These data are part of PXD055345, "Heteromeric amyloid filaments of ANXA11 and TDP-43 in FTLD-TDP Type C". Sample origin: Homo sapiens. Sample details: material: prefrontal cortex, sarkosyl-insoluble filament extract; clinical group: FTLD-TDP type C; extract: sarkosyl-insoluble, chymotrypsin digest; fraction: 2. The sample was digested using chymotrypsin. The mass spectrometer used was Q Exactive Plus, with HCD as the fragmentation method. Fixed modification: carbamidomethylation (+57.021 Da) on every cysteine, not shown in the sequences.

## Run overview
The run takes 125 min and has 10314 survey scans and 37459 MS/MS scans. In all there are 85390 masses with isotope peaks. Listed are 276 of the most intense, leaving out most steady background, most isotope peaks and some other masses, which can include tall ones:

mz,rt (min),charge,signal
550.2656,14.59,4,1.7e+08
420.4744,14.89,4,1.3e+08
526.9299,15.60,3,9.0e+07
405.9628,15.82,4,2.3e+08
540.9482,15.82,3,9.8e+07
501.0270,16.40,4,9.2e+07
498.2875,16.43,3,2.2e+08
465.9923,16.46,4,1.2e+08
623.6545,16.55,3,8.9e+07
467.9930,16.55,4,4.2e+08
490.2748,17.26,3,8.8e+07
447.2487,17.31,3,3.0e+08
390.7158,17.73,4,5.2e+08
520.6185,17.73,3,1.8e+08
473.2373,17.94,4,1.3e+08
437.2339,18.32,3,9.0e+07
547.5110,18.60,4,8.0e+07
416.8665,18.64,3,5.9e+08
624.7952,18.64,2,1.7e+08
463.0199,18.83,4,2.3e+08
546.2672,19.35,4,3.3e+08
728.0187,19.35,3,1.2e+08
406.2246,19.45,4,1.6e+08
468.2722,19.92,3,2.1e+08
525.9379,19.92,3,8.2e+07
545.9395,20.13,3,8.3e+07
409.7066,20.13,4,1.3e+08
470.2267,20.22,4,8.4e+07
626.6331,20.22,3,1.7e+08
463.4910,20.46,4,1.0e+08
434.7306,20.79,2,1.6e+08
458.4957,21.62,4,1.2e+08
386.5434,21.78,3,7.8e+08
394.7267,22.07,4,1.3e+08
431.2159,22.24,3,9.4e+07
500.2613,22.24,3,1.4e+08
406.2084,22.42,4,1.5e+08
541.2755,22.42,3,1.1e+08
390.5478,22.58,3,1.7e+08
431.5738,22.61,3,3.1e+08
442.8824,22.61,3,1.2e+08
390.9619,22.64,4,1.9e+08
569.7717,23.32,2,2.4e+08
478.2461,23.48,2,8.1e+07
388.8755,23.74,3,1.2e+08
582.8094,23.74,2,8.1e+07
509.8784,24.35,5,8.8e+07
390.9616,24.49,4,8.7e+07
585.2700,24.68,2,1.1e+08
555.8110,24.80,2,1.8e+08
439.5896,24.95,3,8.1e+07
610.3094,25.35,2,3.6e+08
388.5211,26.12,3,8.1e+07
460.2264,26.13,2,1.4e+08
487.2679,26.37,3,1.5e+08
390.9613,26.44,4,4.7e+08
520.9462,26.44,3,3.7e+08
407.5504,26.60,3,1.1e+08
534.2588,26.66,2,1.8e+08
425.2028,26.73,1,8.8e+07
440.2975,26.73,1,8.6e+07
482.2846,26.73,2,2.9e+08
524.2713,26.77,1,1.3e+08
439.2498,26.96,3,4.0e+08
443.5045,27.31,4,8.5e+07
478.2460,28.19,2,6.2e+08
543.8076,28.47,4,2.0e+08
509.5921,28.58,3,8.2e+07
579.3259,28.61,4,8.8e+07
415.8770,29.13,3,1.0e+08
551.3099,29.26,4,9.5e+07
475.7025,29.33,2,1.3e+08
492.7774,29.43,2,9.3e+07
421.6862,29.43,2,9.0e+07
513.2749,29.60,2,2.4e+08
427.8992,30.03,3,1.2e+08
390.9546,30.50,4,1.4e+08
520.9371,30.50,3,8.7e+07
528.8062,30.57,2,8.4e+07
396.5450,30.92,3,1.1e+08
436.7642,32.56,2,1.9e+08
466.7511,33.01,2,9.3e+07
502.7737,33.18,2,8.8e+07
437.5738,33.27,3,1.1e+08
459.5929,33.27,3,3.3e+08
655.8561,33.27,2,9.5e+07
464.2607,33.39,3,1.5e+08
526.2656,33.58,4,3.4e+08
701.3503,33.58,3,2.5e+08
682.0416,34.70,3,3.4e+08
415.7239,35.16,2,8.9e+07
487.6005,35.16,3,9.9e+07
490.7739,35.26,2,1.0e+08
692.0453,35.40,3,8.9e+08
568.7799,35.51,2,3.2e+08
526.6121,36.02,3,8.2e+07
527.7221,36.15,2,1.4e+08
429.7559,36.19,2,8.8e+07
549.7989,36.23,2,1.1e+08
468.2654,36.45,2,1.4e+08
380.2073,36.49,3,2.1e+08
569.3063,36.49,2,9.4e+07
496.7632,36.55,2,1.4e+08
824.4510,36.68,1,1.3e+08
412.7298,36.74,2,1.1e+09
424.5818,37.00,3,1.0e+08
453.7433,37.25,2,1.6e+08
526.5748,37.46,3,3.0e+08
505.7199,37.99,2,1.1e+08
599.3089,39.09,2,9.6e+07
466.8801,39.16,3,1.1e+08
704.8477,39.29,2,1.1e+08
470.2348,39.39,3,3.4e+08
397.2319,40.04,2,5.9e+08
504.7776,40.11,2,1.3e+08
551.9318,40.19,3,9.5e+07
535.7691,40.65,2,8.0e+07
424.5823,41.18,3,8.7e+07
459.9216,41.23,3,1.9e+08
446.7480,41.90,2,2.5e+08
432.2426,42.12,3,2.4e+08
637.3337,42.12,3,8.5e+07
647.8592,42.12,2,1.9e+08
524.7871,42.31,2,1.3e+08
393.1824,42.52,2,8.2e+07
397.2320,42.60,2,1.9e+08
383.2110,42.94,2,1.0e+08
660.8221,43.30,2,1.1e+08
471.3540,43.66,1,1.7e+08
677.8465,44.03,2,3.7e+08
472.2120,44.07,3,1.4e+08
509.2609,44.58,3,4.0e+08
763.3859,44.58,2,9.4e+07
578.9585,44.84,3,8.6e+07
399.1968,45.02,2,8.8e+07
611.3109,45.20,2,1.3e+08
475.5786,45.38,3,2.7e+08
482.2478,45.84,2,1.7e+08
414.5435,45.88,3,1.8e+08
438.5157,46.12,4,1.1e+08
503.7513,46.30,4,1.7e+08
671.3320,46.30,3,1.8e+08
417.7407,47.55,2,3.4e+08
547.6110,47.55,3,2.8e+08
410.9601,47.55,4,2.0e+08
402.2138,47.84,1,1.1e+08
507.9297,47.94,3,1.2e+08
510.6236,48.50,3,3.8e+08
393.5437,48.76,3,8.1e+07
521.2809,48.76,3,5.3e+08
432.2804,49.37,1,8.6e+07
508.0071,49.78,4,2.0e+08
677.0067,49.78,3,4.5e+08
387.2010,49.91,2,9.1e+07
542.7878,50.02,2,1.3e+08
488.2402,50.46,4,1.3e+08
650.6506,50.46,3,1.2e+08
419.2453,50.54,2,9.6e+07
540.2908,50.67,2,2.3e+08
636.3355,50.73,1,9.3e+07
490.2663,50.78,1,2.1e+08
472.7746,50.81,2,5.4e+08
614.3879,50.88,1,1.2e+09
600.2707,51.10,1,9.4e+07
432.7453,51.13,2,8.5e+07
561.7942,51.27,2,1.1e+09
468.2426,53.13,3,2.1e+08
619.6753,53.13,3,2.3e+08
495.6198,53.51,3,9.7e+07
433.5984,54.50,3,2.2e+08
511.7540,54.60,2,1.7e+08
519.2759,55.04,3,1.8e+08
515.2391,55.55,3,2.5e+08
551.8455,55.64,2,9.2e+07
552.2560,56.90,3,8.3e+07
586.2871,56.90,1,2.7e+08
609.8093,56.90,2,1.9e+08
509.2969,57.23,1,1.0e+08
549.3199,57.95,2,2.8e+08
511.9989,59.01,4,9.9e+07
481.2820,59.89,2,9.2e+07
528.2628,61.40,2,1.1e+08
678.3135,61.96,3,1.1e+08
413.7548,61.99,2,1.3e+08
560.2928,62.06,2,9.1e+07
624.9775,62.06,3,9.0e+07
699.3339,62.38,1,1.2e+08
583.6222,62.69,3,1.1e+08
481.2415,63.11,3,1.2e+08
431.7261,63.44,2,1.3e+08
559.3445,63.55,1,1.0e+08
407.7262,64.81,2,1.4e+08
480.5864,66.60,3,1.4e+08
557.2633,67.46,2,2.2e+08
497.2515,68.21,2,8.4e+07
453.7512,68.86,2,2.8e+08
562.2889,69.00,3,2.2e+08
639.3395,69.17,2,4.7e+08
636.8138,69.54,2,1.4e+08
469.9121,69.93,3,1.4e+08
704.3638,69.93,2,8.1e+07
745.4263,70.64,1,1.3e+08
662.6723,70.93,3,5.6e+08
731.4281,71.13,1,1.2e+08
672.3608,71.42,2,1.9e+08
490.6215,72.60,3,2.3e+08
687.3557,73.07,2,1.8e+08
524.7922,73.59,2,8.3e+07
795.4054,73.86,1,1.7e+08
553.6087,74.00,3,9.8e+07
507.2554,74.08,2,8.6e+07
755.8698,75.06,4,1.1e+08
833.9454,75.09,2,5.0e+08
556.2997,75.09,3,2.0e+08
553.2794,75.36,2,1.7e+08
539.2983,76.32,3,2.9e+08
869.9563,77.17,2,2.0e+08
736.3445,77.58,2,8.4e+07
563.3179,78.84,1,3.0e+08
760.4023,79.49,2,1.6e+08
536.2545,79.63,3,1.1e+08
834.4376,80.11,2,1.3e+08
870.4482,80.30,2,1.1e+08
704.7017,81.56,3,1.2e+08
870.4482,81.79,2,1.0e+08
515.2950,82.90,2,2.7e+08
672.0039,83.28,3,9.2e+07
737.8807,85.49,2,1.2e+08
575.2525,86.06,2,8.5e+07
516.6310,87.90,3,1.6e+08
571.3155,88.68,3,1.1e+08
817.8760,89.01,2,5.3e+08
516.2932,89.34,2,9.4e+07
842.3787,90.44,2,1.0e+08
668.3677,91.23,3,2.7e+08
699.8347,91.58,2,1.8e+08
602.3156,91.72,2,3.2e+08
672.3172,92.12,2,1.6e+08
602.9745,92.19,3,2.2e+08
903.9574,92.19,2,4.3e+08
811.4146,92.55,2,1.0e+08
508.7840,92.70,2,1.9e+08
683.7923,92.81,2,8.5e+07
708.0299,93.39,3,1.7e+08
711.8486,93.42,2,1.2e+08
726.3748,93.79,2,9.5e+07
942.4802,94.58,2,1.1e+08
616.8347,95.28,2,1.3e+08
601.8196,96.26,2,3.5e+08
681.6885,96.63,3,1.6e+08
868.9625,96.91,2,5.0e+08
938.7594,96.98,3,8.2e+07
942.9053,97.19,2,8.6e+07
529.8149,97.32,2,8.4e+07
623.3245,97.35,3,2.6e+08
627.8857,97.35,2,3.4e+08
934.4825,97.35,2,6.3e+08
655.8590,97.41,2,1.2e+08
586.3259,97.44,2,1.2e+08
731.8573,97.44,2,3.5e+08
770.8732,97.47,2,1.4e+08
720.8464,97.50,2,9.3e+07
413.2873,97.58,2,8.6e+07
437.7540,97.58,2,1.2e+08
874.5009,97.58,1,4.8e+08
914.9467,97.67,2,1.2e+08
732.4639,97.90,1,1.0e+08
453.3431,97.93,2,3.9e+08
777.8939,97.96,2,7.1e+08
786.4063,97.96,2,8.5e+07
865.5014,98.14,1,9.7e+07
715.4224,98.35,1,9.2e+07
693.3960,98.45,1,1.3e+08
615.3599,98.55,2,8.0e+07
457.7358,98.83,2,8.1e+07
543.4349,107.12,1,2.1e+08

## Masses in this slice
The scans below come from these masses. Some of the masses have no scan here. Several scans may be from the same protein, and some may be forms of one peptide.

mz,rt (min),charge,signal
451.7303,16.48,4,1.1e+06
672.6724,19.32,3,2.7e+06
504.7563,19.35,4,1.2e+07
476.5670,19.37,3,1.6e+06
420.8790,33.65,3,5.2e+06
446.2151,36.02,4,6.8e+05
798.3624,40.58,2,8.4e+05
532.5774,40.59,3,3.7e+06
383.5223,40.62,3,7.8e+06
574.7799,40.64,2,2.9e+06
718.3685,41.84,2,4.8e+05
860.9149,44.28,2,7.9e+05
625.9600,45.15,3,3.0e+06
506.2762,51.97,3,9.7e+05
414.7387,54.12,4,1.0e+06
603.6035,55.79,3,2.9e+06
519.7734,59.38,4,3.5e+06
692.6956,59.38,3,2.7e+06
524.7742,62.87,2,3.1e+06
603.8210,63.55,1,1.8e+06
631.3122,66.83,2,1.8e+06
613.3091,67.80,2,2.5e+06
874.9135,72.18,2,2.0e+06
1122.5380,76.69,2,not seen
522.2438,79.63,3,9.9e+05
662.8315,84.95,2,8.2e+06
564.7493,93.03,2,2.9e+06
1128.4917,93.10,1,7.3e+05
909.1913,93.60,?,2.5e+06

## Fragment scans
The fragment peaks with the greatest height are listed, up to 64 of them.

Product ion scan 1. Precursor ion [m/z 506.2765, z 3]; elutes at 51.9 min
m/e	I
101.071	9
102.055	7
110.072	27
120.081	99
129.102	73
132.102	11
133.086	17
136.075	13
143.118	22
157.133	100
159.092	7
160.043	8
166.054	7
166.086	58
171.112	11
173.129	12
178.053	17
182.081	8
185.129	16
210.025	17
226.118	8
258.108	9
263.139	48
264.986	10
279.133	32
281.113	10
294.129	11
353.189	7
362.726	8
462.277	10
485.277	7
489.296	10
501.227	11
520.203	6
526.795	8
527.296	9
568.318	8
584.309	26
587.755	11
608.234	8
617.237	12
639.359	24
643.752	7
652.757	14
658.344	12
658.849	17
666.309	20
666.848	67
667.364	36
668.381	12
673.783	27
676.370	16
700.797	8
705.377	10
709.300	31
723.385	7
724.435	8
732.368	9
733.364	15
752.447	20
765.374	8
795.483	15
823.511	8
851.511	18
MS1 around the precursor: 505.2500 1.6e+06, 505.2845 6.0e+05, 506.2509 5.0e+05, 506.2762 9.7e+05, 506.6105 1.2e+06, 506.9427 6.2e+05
Peak assignments: 166.086 (y_1+); 281.113 (y_2+); 666.309 (y_5+); 765.374 (y_6+); 666.848 (y_12++); 723.385 (y_13++); 185.129 (b_2+); 485.277 (b_5+); 639.359 (b_7+); 752.447 (b_8+); 851.511 (b_9+); 676.370 (b_13++); 520.203 (y_4-H2O+); 658.344 (y_12-NH3++); 667.364 (b_13-H2O++); 157.133 (a_2+); 823.511 (a_9+); 143.118 (internal GL-CO); 171.112 (internal GL); 258.108 (internal QE); 501.227 (internal KQED); 101.071 (Imm-Q); 102.055 (Imm-E); 120.081 (Imm-F); 658.849 (y_12-NH3++ iso1)
Peptide call: AISRGPGLVKQEDF [0.99]
Source protein: YLP motif-containing protein 1 (YLPM1, P49750)

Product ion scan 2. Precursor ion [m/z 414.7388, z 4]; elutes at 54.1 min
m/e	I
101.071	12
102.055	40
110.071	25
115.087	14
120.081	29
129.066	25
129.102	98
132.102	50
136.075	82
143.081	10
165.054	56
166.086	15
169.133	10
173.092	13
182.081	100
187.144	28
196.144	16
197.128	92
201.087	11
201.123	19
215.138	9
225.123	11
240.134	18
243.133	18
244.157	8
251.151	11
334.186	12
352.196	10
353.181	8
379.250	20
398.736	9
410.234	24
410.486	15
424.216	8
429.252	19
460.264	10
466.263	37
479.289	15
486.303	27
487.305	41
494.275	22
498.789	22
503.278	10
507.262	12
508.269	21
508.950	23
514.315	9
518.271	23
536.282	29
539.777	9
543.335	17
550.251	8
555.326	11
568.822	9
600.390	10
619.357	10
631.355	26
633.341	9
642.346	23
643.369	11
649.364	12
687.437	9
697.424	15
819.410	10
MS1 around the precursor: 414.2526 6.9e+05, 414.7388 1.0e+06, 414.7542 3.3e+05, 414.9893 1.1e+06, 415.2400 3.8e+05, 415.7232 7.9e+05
Peak assignments: 132.102 (y_1+); 379.250 (y_6++); 479.289 (y_8++); 543.335 (y_9++); 429.252 (y_11+++); 508.950 (b_13+++); 243.133 (y_2-H2O+); 225.123 (b_2-NH3+); 353.181 (b_3-H2O+); 424.216 (b_4-H2O+); 101.071 (a_1+); 410.234 (precursor-H2O++++); 102.055 (Imm-E); 410.486 (precursor-H2O++++ iso1)
Peptide call: QIEAEKAELRVKEL [0.90]
Source protein: NADH dehydrogenase [ubiquinone] 1 beta subcomplex subunit 5, mitochondrial (NDUFB5, O43674)

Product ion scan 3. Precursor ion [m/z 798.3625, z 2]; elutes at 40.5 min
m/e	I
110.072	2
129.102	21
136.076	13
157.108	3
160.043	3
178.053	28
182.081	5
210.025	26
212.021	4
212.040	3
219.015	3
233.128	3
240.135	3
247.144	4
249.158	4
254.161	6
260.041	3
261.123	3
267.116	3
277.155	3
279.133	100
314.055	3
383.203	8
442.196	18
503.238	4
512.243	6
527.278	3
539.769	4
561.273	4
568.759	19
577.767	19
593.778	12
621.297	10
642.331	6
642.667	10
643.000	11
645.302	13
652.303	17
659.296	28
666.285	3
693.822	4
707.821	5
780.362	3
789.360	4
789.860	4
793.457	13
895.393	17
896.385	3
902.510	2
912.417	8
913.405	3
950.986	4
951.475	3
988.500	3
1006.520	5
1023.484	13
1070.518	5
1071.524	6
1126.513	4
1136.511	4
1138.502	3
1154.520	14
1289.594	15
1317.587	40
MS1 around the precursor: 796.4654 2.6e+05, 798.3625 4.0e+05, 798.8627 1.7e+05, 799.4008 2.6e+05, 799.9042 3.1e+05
Peak assignments: 182.081 (y_1+); 279.133 (y_2+); 442.196 (y_3+); 254.161 (b_2+); 383.203 (b_3+); 652.303 (b_6+); 895.393 (b_9+); 1023.484 (b_10+); 512.243 (b_10++); 1154.520 (b_11+); 577.767 (b_11++); 1317.587 (b_12+); 659.296 (b_12++); 707.821 (b_13++); 261.123 (y_2-H2O+); 503.238 (b_10-H2O++); 1136.511 (b_11-H2O+); 568.759 (b_11-H2O++); 1289.594 (a_12+); 789.360 (precursor-H2O++); 136.076 (Imm-Y); 789.860 (precursor-H2O++ iso1)
Peptide call: RPEPGDGGEKMYPY [0.99]
Source protein: YLP motif-containing protein 1 (YLPM1, P49750)

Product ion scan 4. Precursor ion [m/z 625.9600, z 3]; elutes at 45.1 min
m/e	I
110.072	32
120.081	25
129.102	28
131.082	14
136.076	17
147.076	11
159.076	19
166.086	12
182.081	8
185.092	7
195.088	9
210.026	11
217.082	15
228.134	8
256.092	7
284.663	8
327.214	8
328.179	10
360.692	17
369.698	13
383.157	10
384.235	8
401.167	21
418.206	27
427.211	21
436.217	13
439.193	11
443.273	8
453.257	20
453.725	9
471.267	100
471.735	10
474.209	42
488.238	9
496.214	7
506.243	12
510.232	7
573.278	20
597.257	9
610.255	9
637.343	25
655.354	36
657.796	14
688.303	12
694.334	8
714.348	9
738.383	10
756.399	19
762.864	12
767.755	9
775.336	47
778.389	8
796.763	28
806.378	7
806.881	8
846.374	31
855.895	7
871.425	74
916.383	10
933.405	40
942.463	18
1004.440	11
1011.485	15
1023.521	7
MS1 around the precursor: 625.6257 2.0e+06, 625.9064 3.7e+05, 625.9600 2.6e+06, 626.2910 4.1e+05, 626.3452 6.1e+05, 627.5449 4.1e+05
Peak assignments: 166.086 (y_1+); 474.209 (y_4+); 573.278 (y_5+); 688.303 (y_6+); 775.336 (y_7+); 846.374 (y_8+); 933.405 (y_9+); 1004.440 (y_10+); 327.214 (b_3+); 384.235 (b_4+); 471.267 (b_5+); 284.663 (b_6++); 655.354 (b_7+); 328.179 (b_7++); 756.399 (b_8+); 871.425 (b_9+); 436.217 (b_9++); 942.463 (b_10+); 471.735 (b_10++); 916.383 (y_9-NH3+); 453.257 (b_5-H2O+); 637.343 (b_7-H2O+); 738.383 (b_8-H2O+); 369.698 (b_8-H2O++); 427.211 (b_9-H2O++); 1011.485 (b_11-H2O+); 506.243 (b_11-H2O++); 443.273 (a_5+); 131.082 (internal AS-CO); 159.076 (internal AS); 185.092 (internal SP); 195.088 (internal HG); 217.082 (internal TD); 228.134 (internal GIG); 401.167 (internal PSTD); 439.193 (internal SDVH); 110.072 (Imm-H); 120.081 (Imm-F)
Peptide call: RGIGSPSTDASASDVHGNF selected as M+1 [0.99]
Source protein: Sorting nexin-17 (SNX17, Q15036)

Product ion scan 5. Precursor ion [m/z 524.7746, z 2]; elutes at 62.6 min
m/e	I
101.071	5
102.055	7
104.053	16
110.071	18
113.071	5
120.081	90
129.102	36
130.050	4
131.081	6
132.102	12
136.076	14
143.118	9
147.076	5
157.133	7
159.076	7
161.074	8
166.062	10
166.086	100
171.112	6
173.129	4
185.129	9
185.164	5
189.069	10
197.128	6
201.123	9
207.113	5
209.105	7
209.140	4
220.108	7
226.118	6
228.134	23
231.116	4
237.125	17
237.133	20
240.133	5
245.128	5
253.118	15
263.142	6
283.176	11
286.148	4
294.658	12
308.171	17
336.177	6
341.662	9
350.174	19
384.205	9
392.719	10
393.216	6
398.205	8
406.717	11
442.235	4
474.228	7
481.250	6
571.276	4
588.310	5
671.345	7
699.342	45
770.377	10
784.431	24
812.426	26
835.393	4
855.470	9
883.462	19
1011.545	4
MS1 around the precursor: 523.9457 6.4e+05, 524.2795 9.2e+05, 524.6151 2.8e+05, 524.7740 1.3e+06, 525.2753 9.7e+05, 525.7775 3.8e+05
Peak assignments: 166.086 (y_1+); 237.125 (y_2+); 474.228 (b_4+); 286.148 (b_5++); 699.342 (b_6+); 350.174 (b_6++); 812.426 (b_7+); 406.717 (b_7++); 883.462 (b_8+); 442.235 (b_8++); 341.662 (b_6-NH3++); 398.205 (b_7-NH3++); 671.345 (a_6+); 784.431 (a_7+); 855.470 (a_8+); 157.133 (internal LA-CO); 185.129 (internal LA); 226.118 (internal PQ); 101.071 (Imm-Q); 102.055 (Imm-E); 120.081 (Imm-F)
Peptide call: STREPQLAF [0.99]
Source protein: 26S proteasome non-ATPase regulatory subunit 3 (PSMD3, O43242)

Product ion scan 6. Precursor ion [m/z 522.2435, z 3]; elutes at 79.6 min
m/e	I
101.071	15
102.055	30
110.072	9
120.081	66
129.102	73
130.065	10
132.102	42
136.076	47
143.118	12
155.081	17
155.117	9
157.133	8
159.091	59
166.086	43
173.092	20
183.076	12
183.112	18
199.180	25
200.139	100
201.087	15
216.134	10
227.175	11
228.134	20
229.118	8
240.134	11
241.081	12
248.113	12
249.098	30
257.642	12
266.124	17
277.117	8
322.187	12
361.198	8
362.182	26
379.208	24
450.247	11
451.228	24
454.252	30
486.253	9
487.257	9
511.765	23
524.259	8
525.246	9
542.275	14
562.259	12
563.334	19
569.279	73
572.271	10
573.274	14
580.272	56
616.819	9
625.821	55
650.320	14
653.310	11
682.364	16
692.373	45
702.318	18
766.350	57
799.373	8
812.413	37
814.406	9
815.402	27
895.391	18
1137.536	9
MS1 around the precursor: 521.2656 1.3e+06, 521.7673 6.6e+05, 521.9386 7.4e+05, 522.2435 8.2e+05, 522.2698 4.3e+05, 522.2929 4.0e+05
Peak assignments: 166.086 (y_1+); 451.228 (y_3+); 580.272 (y_4+); 766.350 (y_5+); 895.391 (y_6+); 266.124 (b_2+); 379.208 (b_3+); 542.275 (b_4+); 799.373 (b_6+); 277.117 (y_2-H2O+); 562.259 (y_4-H2O+); 248.113 (b_2-H2O+); 249.098 (b_2-NH3+); 361.198 (b_3-H2O+); 362.182 (b_3-NH3+); 524.259 (b_4-H2O+); 525.246 (b_4-NH3+); 101.071 (a_1+); 102.055 (Imm-E); 110.072 (Imm-H); 120.081 (Imm-F); 136.076 (Imm-Y); 159.091 (Imm-W)
Peptide call: QHLYQEWEREF [0.99]
Source protein: YLP motif-containing protein 1 (YLPM1, P49750)

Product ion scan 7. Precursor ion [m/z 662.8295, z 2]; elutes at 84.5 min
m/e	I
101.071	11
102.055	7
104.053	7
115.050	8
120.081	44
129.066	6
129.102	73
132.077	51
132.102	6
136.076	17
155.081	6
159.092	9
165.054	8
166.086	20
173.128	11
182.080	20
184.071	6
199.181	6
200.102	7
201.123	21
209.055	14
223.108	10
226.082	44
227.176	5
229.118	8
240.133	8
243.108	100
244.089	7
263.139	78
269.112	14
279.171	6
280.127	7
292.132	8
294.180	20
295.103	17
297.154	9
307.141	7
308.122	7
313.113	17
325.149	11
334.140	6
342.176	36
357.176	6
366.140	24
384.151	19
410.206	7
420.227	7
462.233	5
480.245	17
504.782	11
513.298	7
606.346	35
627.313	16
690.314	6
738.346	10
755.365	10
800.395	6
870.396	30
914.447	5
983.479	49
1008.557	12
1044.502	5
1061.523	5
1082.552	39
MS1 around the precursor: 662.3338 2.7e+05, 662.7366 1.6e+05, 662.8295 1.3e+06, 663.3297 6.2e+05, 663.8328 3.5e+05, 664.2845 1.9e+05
Peak assignments: 166.086 (y_1+); 294.180 (y_2+); 480.245 (y_4+); 627.313 (y_5+); 755.365 (y_6+); 870.396 (y_7+); 983.479 (y_8+); 1082.552 (y_9+); 243.108 (b_2+); 342.176 (b_3+); 462.233 (y_4-H2O+); 738.346 (y_6-NH3+); 226.082 (b_2-NH3+); 325.149 (b_3-NH3+); 201.123 (internal LD-CO); 229.118 (internal LD); 334.140 (internal FGE); 357.176 (internal LDQ); 101.071 (Imm-Q); 102.055 (Imm-E); 120.081 (Imm-F)
Peptide call: NQVLDQFGEKF [0.99]
Source protein: 26S proteasome non-ATPase regulatory subunit 3 (PSMD3, O43242)

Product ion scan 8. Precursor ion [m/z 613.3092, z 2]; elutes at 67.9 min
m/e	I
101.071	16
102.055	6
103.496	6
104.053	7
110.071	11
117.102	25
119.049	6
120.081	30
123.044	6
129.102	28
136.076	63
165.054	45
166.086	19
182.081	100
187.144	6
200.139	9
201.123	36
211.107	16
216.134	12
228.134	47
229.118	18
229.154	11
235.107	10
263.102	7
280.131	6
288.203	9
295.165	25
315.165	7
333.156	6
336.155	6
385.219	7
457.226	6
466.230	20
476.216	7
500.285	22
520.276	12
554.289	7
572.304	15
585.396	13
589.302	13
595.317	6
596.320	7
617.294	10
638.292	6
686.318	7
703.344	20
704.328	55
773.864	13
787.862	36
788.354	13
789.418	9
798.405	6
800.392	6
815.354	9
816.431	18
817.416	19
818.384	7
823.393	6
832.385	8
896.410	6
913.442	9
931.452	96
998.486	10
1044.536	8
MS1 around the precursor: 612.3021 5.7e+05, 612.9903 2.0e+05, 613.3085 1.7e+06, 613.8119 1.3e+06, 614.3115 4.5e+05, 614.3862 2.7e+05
Peak assignments: 182.081 (y_1+); 295.165 (y_2+); 998.486 (y_8+); 228.134 (b_2+); 315.165 (b_3+); 572.304 (b_5+); 703.344 (b_6+); 816.431 (b_7+); 931.452 (b_8+); 466.230 (b_8++); 1044.536 (b_9+); 211.107 (b_2-NH3+); 554.289 (b_5-H2O+); 686.318 (b_6-NH3+); 913.442 (b_8-H2O+); 457.226 (b_8-H2O++); 200.139 (a_2+); 201.123 (internal ID-CO); 216.134 (internal SK); 229.118 (internal ID); 476.216 (internal SKEM); 101.071 (Imm-Q); 102.055 (Imm-E); 104.053 (Imm-M); 136.076 (Imm-Y)
Peptide call: VQSKEMIDIY [0.99]
Source protein: 26S proteasome non-ATPase regulatory subunit 3 (PSMD3, O43242)

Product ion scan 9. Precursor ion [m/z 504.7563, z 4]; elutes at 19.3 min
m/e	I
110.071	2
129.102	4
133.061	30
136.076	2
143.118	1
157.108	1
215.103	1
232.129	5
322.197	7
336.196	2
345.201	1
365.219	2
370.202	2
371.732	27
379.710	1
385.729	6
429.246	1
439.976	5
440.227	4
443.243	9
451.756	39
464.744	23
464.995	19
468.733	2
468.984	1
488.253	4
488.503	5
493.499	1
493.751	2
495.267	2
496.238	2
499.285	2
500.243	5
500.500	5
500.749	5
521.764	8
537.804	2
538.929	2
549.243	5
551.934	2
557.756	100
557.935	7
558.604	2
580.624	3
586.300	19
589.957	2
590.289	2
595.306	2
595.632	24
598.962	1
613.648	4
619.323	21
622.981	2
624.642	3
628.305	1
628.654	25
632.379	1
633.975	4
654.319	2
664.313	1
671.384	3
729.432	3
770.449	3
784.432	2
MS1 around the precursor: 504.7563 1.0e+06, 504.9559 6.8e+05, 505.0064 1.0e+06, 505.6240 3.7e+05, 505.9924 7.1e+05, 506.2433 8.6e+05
Peak assignments: 133.061 (y_1+); 232.129 (y_2+); 451.756 (y_8++); 370.202 (b_7++); 500.243 (b_9++); 557.756 (b_10++); 538.929 (b_14+++); 557.935 (b_15+++); 595.632 (b_16+++); 628.654 (b_17+++); 215.103 (y_2-NH3+); 784.432 (y_7-NH3+); 443.243 (y_8-NH3++); 549.243 (b_10-NH3++); 500.500 (precursor-NH3++++); 500.749 (precursor-NH3++++ iso1)
Peptide call: RGPGQSRMEDTRDKGLVN [0.90]
Source protein: YLP motif-containing protein 1 (YLPM1, P49750)

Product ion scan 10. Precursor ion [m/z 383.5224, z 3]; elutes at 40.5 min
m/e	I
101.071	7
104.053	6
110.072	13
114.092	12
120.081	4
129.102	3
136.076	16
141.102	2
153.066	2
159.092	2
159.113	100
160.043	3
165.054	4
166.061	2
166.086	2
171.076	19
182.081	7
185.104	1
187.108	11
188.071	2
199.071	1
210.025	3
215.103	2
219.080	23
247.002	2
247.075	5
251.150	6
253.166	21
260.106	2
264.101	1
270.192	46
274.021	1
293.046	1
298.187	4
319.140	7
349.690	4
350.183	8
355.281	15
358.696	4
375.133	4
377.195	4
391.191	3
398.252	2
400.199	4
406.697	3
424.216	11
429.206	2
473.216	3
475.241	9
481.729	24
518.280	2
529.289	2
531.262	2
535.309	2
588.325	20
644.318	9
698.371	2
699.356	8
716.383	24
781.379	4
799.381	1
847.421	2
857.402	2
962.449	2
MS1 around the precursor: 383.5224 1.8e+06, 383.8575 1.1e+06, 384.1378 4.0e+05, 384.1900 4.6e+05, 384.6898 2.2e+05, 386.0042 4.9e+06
Peak assignments: 182.081 (y_1+); 319.140 (y_2+); 475.241 (y_3+); 588.325 (y_4+); 716.383 (y_5+); 358.696 (y_5++); 847.421 (y_6+); 424.216 (y_6++); 962.449 (y_7+); 481.729 (y_7++); 531.262 (y_8++); 187.108 (b_2+); 699.356 (y_5-NH3+); 350.183 (y_5-NH3++); 473.216 (y_7-NH3++); 159.113 (a_2+); 215.103 (internal VD); 219.080 (internal DM-CO); 247.075 (internal DM); 260.106 (internal MQ); 270.192 (internal LR); 375.133 (internal DMQ); 398.252 (internal QLR); 529.289 (internal MQLR); 535.309 (internal QLRH); 101.071 (Imm-Q); 104.053 (Imm-M); 110.072 (Imm-H); 136.076 (Imm-Y)
Peptide call: SVDMQLRHY [0.99]
Source protein: YLP motif-containing protein 1 (YLPM1, P49750)

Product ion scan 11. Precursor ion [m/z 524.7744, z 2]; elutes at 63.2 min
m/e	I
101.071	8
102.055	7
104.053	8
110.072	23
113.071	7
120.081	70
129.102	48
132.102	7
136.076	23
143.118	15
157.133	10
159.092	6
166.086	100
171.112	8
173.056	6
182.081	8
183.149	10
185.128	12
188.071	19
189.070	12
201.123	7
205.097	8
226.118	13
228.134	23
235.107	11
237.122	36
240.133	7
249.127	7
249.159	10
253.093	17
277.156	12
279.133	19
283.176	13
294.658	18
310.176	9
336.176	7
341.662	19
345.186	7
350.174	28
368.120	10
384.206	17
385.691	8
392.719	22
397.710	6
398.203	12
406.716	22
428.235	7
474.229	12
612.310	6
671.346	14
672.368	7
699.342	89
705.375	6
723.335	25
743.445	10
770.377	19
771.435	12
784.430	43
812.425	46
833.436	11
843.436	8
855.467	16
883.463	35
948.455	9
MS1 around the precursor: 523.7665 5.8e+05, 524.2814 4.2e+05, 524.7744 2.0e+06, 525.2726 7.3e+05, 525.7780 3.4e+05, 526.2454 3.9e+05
The same precursor as scan 5. Shared peaks include scan 5's b_4+, b_6+, b_6++, b_7+, b_7++, b_8+, y_1+ and y_2+.
Peak assignments: 166.086 (y_1+); 237.122 (y_2+); 345.186 (b_3+); 474.229 (b_4+); 699.342 (b_6+); 350.174 (b_6++); 812.425 (b_7+); 406.716 (b_7++); 883.463 (b_8+); 843.436 (y_7-NH3+); 341.662 (b_6-NH3++); 397.710 (b_7-H2O++); 398.203 (b_7-NH3++); 671.346 (a_6+); 784.430 (a_7+); 855.467 (a_8+); 157.133 (internal LA-CO); 185.128 (internal LA); 226.118 (internal PQ); 101.071 (Imm-Q); 102.055 (Imm-E); 120.081 (Imm-F)
Peptide call: STREPQLAF [0.99]
Source protein: 26S proteasome non-ATPase regulatory subunit 3 (PSMD3, O43242)

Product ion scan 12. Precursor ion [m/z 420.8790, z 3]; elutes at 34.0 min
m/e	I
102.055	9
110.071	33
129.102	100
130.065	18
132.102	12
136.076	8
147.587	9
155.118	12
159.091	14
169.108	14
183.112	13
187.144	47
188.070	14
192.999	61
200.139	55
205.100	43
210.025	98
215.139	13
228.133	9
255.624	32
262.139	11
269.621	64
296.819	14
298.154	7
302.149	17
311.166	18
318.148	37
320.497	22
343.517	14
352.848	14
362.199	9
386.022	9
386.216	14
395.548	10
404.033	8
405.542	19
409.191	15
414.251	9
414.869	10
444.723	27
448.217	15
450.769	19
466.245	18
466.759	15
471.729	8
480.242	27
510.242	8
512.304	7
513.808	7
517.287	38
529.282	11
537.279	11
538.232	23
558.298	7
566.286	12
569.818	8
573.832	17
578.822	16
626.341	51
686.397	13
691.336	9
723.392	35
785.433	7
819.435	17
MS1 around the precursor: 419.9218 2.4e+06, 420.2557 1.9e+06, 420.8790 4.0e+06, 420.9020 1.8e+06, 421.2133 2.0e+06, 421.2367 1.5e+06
Peak assignments: 302.149 (y_2+); 529.282 (y_4+); 626.341 (y_5+); 723.392 (y_6+); 362.199 (y_6++); 147.587 (b_2++); 409.191 (b_3+); 538.232 (b_4+); 269.621 (b_4++); 318.148 (b_5++); 444.723 (b_7++); 480.242 (b_8++); 471.729 (b_8-NH3++); 510.242 (a_4+); 102.055 (Imm-E); 110.071 (Imm-H); 159.091 (Imm-W)
Peptide call: HRDEPPRAPW [0.99]
Source protein: YLP motif-containing protein 1 (YLPM1, P49750)

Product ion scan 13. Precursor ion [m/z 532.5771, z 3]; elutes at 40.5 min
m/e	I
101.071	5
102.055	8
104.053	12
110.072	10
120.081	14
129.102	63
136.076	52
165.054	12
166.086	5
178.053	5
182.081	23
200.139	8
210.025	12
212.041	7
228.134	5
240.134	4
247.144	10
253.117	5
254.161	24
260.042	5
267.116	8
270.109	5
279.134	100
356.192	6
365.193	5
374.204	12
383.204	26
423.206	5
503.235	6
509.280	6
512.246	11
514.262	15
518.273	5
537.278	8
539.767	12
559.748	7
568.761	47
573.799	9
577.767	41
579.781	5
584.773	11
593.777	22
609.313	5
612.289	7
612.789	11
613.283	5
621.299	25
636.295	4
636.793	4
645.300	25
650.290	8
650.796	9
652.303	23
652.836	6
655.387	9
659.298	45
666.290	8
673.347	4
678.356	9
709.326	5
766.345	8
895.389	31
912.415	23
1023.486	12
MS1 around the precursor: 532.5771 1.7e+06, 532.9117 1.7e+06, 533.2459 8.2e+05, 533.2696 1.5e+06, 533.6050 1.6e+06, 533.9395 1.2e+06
Same neutral mass as scan 3, at another charge and at about the same time. The peaks in common include scan 3's b_6+, b_9+, b_10+, b_10++, b_11++, b_12++, y_1+ and y_2+.
Peak assignments: 182.081 (y_1+); 279.134 (y_2+); 254.161 (b_2+); 383.204 (b_3+); 537.278 (b_5+); 652.303 (b_6+); 709.326 (b_7+); 766.345 (b_8+); 895.389 (b_9+); 1023.486 (b_10+); 512.246 (b_10++); 577.767 (b_11++); 659.298 (b_12++); 365.193 (b_3-H2O+); 568.761 (b_11-H2O++); 650.290 (b_12-H2O++); 509.280 (a_5+); 270.109 (internal PGD); 423.206 (internal KMY); 102.055 (Imm-E); 104.053 (Imm-M); 136.076 (Imm-Y); 650.796 (b_12-H2O++ iso1)
Peptide call: RPEPGDGGEKMYPY [0.99]
Source protein: YLP motif-containing protein 1 (YLPM1, P49750)

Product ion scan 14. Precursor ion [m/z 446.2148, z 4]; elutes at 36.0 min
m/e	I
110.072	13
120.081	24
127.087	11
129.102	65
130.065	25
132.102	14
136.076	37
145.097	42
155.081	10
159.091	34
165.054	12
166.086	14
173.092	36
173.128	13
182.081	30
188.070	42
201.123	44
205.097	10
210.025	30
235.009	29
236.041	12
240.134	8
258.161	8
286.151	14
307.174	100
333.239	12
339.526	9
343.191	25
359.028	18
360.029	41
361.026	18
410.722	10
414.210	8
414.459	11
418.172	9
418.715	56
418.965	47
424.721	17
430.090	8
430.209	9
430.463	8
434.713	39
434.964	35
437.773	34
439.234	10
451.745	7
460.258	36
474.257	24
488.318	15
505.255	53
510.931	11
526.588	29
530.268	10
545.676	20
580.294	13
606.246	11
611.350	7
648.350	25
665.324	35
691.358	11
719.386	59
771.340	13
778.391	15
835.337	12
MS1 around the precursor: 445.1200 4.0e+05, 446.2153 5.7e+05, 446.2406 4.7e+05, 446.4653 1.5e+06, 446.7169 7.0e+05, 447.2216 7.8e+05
Peak assignments: 205.097 (y_1+); 835.337 (y_6+); 418.172 (y_6++); 286.151 (b_2+); 343.191 (b_5++); 424.721 (b_6++); 474.257 (b_7++); 580.294 (b_9++); 439.234 (b_10+++); 526.588 (b_12+++); 771.340 (y_6-CH4SO+); 136.076 (Imm-Y); 159.091 (Imm-W)
Peptide call: REKRDYVPDRM[Oxidation]DW [0.95]
Source protein: YLP motif-containing protein 1 (YLPM1, P49750)

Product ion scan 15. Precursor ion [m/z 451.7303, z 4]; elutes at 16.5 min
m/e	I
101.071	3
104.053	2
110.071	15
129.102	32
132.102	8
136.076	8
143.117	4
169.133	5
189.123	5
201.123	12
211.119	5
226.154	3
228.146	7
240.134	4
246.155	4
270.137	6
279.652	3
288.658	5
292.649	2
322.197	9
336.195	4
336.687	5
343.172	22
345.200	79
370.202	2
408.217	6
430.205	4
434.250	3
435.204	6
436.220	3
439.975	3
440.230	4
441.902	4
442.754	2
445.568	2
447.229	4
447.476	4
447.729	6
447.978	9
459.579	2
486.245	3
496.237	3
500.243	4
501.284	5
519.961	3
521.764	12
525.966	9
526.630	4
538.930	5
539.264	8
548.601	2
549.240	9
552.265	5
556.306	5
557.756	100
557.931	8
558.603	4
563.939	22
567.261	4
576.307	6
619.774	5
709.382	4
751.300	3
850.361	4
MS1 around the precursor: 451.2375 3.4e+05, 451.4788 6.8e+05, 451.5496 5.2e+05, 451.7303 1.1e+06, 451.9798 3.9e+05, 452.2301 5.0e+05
Peak assignments: 132.102 (y_1+); 189.123 (y_2+); 345.200 (y_6++); 370.202 (b_7++); 500.243 (b_9++); 557.756 (b_10++); 538.930 (b_14+++); 557.931 (b_15+++); 336.195 (y_6-H2O++); 336.687 (y_6-NH3++); 549.240 (b_10-NH3++); 101.071 (Imm-Q); 104.053 (Imm-M); 539.264 (b_14+++ iso1)
Peptide call: RGPGQSRMEDTRDKGL selected as M+1 [0.90]
Source protein: YLP motif-containing protein 1 (YLPM1, P49750)

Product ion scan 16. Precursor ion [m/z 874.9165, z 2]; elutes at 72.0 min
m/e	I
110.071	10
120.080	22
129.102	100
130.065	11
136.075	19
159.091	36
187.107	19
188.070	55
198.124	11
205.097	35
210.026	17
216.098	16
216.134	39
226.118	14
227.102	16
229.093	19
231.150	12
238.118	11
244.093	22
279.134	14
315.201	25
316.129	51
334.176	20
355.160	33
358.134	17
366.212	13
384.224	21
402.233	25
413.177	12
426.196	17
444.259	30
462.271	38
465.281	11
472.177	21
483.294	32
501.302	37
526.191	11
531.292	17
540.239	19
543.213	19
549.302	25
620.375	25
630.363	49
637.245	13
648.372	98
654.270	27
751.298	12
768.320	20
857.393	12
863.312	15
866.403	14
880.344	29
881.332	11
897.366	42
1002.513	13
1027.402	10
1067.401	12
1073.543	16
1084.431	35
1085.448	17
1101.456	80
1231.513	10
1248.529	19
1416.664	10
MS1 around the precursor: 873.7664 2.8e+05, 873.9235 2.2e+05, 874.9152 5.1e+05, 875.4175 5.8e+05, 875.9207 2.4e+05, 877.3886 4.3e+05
Peak assignments: 205.097 (y_1+); 1101.456 (y_9+); 1248.529 (y_10+); 187.107 (b_2+); 315.201 (b_3+); 402.233 (b_4+); 501.302 (b_5+); 648.372 (b_6+); 1002.513 (b_9+); 316.129 (y_2-H2O+); 1084.431 (y_9-NH3+); 1231.513 (y_10-NH3+); 384.224 (b_4-H2O+); 483.294 (b_5-H2O+); 630.363 (b_6-H2O+); 620.375 (a_6+); 866.403 (precursor-NH3++); 198.124 (internal SK-H2O); 216.098 (internal NE-CO); 216.134 (internal SK); 227.102 (internal PE); 229.093 (internal NN); 244.093 (internal NE); 334.176 (internal SVF); 355.160 (internal PEQ); 358.134 (internal NNE); 426.196 (internal PEQA); 462.271 (internal KSVF); 472.177 (internal NNNE); 540.239 (internal PEQAN); 120.080 (Imm-F); 159.091 (Imm-W)
Peptide call: VSKSVFPEQANNNEW [0.99]
Source protein: 26S proteasome non-ATPase regulatory subunit 3 (PSMD3, O43242)

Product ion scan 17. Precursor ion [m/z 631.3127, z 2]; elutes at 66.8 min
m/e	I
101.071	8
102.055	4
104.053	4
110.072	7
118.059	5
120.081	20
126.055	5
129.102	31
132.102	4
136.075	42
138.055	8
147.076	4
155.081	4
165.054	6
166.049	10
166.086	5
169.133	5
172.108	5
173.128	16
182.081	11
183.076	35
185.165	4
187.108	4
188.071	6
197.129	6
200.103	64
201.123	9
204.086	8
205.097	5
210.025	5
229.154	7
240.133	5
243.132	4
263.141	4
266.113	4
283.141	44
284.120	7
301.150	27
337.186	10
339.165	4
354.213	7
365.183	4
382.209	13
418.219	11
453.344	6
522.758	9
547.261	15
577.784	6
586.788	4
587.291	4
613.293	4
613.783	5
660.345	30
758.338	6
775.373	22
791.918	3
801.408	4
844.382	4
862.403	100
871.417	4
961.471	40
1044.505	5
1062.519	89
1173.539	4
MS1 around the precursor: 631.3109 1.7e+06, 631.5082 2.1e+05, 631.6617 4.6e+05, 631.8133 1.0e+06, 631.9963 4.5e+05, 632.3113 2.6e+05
Peak assignments: 205.097 (y_1+); 418.219 (y_3+); 547.261 (y_4+); 660.345 (y_5+); 775.373 (y_6+); 862.403 (y_7+); 961.471 (y_8+); 1062.519 (y_9+); 200.103 (b_2+); 301.150 (b_3+); 758.338 (y_6-NH3+); 1044.505 (y_9-H2O+); 522.758 (y_9-H2O++); 586.788 (y_10-H2O++); 183.076 (b_2-NH3+); 283.141 (b_3-H2O+); 284.120 (b_3-NH3+); 382.209 (b_4-H2O+); 172.108 (a_2+); 173.128 (internal TV-CO); 187.108 (internal VS); 201.123 (internal TV); 243.132 (internal IE); 101.071 (Imm-Q); 102.055 (Imm-E); 587.291 (y_10-H2O++ iso1)
Peptide call: AQTVSDIERGW [0.99]
Source protein: Sorting nexin-17 (SNX17, Q15036)

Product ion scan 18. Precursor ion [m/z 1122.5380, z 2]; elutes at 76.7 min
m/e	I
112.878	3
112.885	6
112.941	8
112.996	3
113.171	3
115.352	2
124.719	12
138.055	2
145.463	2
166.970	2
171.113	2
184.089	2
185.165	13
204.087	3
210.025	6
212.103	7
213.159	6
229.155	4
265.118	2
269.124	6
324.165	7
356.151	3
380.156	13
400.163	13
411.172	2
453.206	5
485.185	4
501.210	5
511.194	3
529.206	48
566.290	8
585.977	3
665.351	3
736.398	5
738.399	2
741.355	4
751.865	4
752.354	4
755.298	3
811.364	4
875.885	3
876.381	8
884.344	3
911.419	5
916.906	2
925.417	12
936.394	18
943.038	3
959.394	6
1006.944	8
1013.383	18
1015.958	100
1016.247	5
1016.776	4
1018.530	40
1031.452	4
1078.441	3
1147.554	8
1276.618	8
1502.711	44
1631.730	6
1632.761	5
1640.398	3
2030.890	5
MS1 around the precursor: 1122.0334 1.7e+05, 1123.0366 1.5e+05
Peak assignments: 566.290 (y_4+); 665.351 (y_5+); 736.398 (y_6+); 1018.530 (y_10+); 1147.554 (y_11+); 1276.618 (y_12+); 1502.711 (y_14+); 751.865 (y_14++); 1631.730 (y_15+); 2030.890 (y_20+); 1015.958 (y_20++); 213.159 (b_2+); 741.355 (b_8+); 1006.944 (y_20-H2O++); 185.165 (a_2+); 171.113 (internal AV); 212.103 (internal PGG); 269.124 (internal PGGG); 400.163 (internal PGGGM); 485.185 (internal EPEE); 529.206 (internal PGGGME)
Peptide call: IVPGGGMEPEEEPGGAAVREVY selected as M+1 [0.90]
Source protein: Diphosphoinositol polyphosphate phosphohydrolase 2 (NUDT4, Q9NZJ9) (or a close relative)

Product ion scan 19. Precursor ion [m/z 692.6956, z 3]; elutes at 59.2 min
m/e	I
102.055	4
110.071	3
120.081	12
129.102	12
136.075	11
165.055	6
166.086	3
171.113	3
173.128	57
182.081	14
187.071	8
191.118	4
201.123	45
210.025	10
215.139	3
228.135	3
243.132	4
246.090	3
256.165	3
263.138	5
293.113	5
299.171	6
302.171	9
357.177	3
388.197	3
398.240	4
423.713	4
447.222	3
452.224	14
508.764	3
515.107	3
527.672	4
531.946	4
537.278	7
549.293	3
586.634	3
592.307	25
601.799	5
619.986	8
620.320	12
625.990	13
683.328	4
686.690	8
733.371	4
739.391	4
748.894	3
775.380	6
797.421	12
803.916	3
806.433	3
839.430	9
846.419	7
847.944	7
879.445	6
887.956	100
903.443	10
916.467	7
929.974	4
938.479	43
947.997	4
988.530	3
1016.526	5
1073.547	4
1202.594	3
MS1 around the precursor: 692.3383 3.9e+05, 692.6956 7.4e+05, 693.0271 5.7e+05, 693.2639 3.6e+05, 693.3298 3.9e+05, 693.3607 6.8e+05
Peak assignments: 182.081 (y_1+); 739.391 (y_11++); 803.916 (y_12++); 839.430 (y_13++); 887.956 (y_14++); 592.307 (y_14+++); 938.479 (y_15++); 625.990 (y_15+++); 201.123 (b_2+); 302.171 (b_3+); 947.997 (b_16++); 879.445 (y_14-NH3++); 929.974 (y_15-NH3++); 173.128 (a_2+); 686.690 (precursor-H2O+++); 215.139 (internal LT); 243.132 (internal LE); 357.177 (internal VEQ); 102.055 (Imm-E); 136.075 (Imm-Y)
Peptide call: SLTPAEVEQRREQLEKY [0.90]
Source protein: Sorting nexin-17 (SNX17, Q15036)

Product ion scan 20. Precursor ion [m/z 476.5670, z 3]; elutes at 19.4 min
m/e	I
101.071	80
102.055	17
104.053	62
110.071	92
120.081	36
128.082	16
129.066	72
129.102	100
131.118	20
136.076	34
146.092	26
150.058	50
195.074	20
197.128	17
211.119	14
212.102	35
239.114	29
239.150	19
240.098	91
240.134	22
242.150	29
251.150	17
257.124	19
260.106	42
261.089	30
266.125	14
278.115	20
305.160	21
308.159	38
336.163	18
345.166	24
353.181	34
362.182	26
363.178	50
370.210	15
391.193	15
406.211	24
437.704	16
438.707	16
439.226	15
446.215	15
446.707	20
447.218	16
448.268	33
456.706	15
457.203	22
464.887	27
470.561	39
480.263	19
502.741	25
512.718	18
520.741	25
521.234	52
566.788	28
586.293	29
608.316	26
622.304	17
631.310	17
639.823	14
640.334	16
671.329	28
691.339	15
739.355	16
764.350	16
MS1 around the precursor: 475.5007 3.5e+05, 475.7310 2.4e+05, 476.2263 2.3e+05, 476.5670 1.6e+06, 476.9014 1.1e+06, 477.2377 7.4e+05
Peak assignments: 150.058 (y_1+); 278.115 (y_2+); 406.211 (y_3+); 671.329 (y_5+); 336.163 (y_5++); 586.293 (y_9++); 391.193 (y_9+++); 257.124 (b_2+); 370.210 (b_3+); 639.823 (b_10++); 260.106 (y_2-H2O+); 261.089 (y_2-NH3+); 457.203 (y_7-NH3++); 521.234 (y_8-NH3++); 239.114 (b_2-H2O+); 240.098 (b_2-NH3+); 353.181 (b_3-NH3+); 480.263 (b_4-H2O+); 608.316 (b_5-H2O+); 739.355 (b_6-H2O+); 438.707 (b_7-H2O++); 502.741 (b_8-H2O++); 566.788 (b_9-H2O++); 631.310 (b_10-NH3++); 101.071 (a_1+); 470.561 (precursor-H2O+++); 242.150 (internal QL); 266.125 (internal HQ); 104.053 (Imm-M); 110.071 (Imm-H)
Peptide call: QQLQQMHQKQM [0.99]
Source protein: YLP motif-containing protein 1 (YLPM1, P49750)

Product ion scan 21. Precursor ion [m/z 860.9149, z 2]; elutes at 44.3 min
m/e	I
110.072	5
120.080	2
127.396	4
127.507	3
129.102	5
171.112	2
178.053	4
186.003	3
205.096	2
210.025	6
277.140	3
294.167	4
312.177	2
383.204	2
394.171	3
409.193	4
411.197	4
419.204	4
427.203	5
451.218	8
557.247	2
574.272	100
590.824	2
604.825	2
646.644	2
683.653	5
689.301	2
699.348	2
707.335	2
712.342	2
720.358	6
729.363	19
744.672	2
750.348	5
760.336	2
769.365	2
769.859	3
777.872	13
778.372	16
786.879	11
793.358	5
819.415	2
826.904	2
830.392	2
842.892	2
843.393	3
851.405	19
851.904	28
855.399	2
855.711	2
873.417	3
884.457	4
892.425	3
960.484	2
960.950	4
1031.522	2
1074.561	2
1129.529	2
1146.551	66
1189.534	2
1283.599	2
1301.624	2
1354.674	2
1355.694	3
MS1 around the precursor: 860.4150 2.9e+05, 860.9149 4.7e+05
Peak assignments: 574.272 (y_4+); 689.301 (y_5+); 760.336 (y_6+); 873.417 (y_7+); 1301.624 (y_11+); 729.363 (y_12++); 786.879 (y_13++); 419.204 (b_3+); 960.484 (b_8+); 1031.522 (b_9+); 1146.551 (b_10+); 1283.599 (b_11+); 720.358 (b_12++); 777.872 (b_13++); 557.247 (y_4-NH3+); 855.399 (y_7-H2O+); 778.372 (y_13-NH3++); 1129.529 (b_10-NH3+); 769.365 (b_13-NH3++); 851.405 (precursor-H2O++); 851.904 (precursor-NH3++); 294.167 (internal HR); 409.193 (internal DHR); 110.072 (Imm-H); 120.080 (Imm-F)
Peptide call: FDRQSNVIADHRDF selected as M+1 [0.99]
Source protein: YLP motif-containing protein 1 (YLPM1, P49750)

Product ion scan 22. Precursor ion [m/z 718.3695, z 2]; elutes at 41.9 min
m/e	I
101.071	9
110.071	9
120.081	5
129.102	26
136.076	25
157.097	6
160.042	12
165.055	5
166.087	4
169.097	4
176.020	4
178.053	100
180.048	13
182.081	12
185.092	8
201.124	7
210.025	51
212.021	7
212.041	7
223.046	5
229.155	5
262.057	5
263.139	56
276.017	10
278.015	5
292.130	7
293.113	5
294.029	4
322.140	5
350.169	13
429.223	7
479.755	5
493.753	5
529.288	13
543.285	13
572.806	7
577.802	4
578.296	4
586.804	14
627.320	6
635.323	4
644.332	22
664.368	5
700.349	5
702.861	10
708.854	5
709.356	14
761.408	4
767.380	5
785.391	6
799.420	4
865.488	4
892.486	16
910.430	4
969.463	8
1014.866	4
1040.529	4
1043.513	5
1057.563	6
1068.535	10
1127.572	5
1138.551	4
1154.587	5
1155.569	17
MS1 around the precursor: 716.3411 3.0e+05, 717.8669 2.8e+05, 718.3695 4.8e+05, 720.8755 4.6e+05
Peak assignments: no assignments
Peptide call: no confident match

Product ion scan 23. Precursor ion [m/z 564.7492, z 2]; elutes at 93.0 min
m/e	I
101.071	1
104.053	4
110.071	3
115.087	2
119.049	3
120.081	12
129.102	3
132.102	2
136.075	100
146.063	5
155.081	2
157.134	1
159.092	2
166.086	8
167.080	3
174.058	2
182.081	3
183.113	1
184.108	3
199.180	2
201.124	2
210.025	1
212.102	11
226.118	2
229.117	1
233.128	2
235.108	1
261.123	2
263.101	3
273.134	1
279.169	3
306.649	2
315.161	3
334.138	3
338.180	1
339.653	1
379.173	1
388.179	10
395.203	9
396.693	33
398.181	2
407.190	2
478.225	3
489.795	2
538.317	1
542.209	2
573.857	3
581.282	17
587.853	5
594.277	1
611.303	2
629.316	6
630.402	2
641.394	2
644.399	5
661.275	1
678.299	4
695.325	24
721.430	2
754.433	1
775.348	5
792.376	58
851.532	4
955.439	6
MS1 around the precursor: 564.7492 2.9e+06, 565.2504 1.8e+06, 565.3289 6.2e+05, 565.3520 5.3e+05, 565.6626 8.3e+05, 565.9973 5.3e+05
Peak assignments: 182.081 (y_1+); 338.180 (y_2+); 395.203 (y_3+); 581.282 (y_4+); 695.325 (y_5+); 792.376 (y_6+); 396.693 (y_6++); 955.439 (y_7+); 478.225 (y_7++); 174.058 (b_1+); 678.299 (y_5-NH3+); 339.653 (y_5-NH3++); 775.348 (y_6-NH3+); 388.179 (y_6-NH3++); 146.063 (a_1+); 184.108 (internal PN-CO); 212.102 (internal PN); 233.128 (internal YP-CO); 261.123 (internal YP); 398.181 (internal PNW); 611.303 (internal PNWGR); 104.053 (Imm-M); 136.075 (Imm-Y); 159.092 (Imm-W)
Peptide call: [Acetyl]-MYPNWGRY [0.99]
Source protein: YLP motif-containing protein 1 (YLPM1, P49750)

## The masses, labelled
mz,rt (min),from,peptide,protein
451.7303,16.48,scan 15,RGPGQSRMEDTRDKGL selected as M+1,YLPM1
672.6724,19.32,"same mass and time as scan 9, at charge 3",RGPGQSRMEDTRDKGLVN,YLPM1
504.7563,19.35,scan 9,RGPGQSRMEDTRDKGLVN,YLPM1
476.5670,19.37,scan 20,QQLQQMHQKQM,YLPM1
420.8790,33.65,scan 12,HRDEPPRAPW,YLPM1
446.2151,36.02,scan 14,REKRDYVPDRM[Oxidation]DW,YLPM1
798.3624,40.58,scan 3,RPEPGDGGEKMYPY,YLPM1
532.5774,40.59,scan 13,RPEPGDGGEKMYPY,YLPM1
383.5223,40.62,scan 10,SVDMQLRHY,YLPM1
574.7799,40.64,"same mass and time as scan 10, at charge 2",SVDMQLRHY,YLPM1
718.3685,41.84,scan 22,unknown,-
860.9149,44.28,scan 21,FDRQSNVIADHRDF selected as M+1,YLPM1
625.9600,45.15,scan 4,RGIGSPSTDASASDVHGNF selected as M+1,SNX17
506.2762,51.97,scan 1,AISRGPGLVKQEDF,YLPM1
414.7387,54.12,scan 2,QIEAEKAELRVKEL,NDUFB5
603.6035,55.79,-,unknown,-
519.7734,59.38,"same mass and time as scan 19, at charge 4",SLTPAEVEQRREQLEKY,SNX17
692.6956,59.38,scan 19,SLTPAEVEQRREQLEKY,SNX17
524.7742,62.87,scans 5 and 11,STREPQLAF,PSMD3
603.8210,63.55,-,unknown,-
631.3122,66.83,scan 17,AQTVSDIERGW,SNX17
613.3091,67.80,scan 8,VQSKEMIDIY,PSMD3
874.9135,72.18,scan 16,VSKSVFPEQANNNEW,PSMD3
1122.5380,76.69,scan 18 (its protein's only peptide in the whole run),IVPGGGMEPEEEPGGAAVREVY selected as M+1,NUDT4 (or a close relative) (rests on one peptide)
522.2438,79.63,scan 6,QHLYQEWEREF,YLPM1
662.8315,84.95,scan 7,NQVLDQFGEKF,PSMD3
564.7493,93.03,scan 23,[Acetyl]-MYPNWGRY,YLPM1
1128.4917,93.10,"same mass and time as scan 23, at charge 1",[Acetyl]-MYPNWGRY,YLPM1
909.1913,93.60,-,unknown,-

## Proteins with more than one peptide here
- Scans 1, 3, 6, 9, 10, 12, 13, 14, 15, 20, 21 and 23: 11 peptides of YLP motif-containing protein 1 (YLPM1, P49750). These scans cover residues 1-8, 62-72, 433-441, 449-459, 1021-1038, 1044-1057, 1170-1193, 1384-1396 and 1696-1709 of its 2146 residues.
- Scans 4, 17 and 19: 3 peptides of Sorting nexin-17 (SNX17, Q15036). These scans cover residues 66-82, 226-236 and 442-460 of its 470 residues.
- Scans 5, 7, 8, 11 and 16: 4 peptides of 26S proteasome non-ATPase regulatory subunit 3 (PSMD3, O43242). These scans cover residues 271-285, 376-386 and 458-476 of its 534 residues.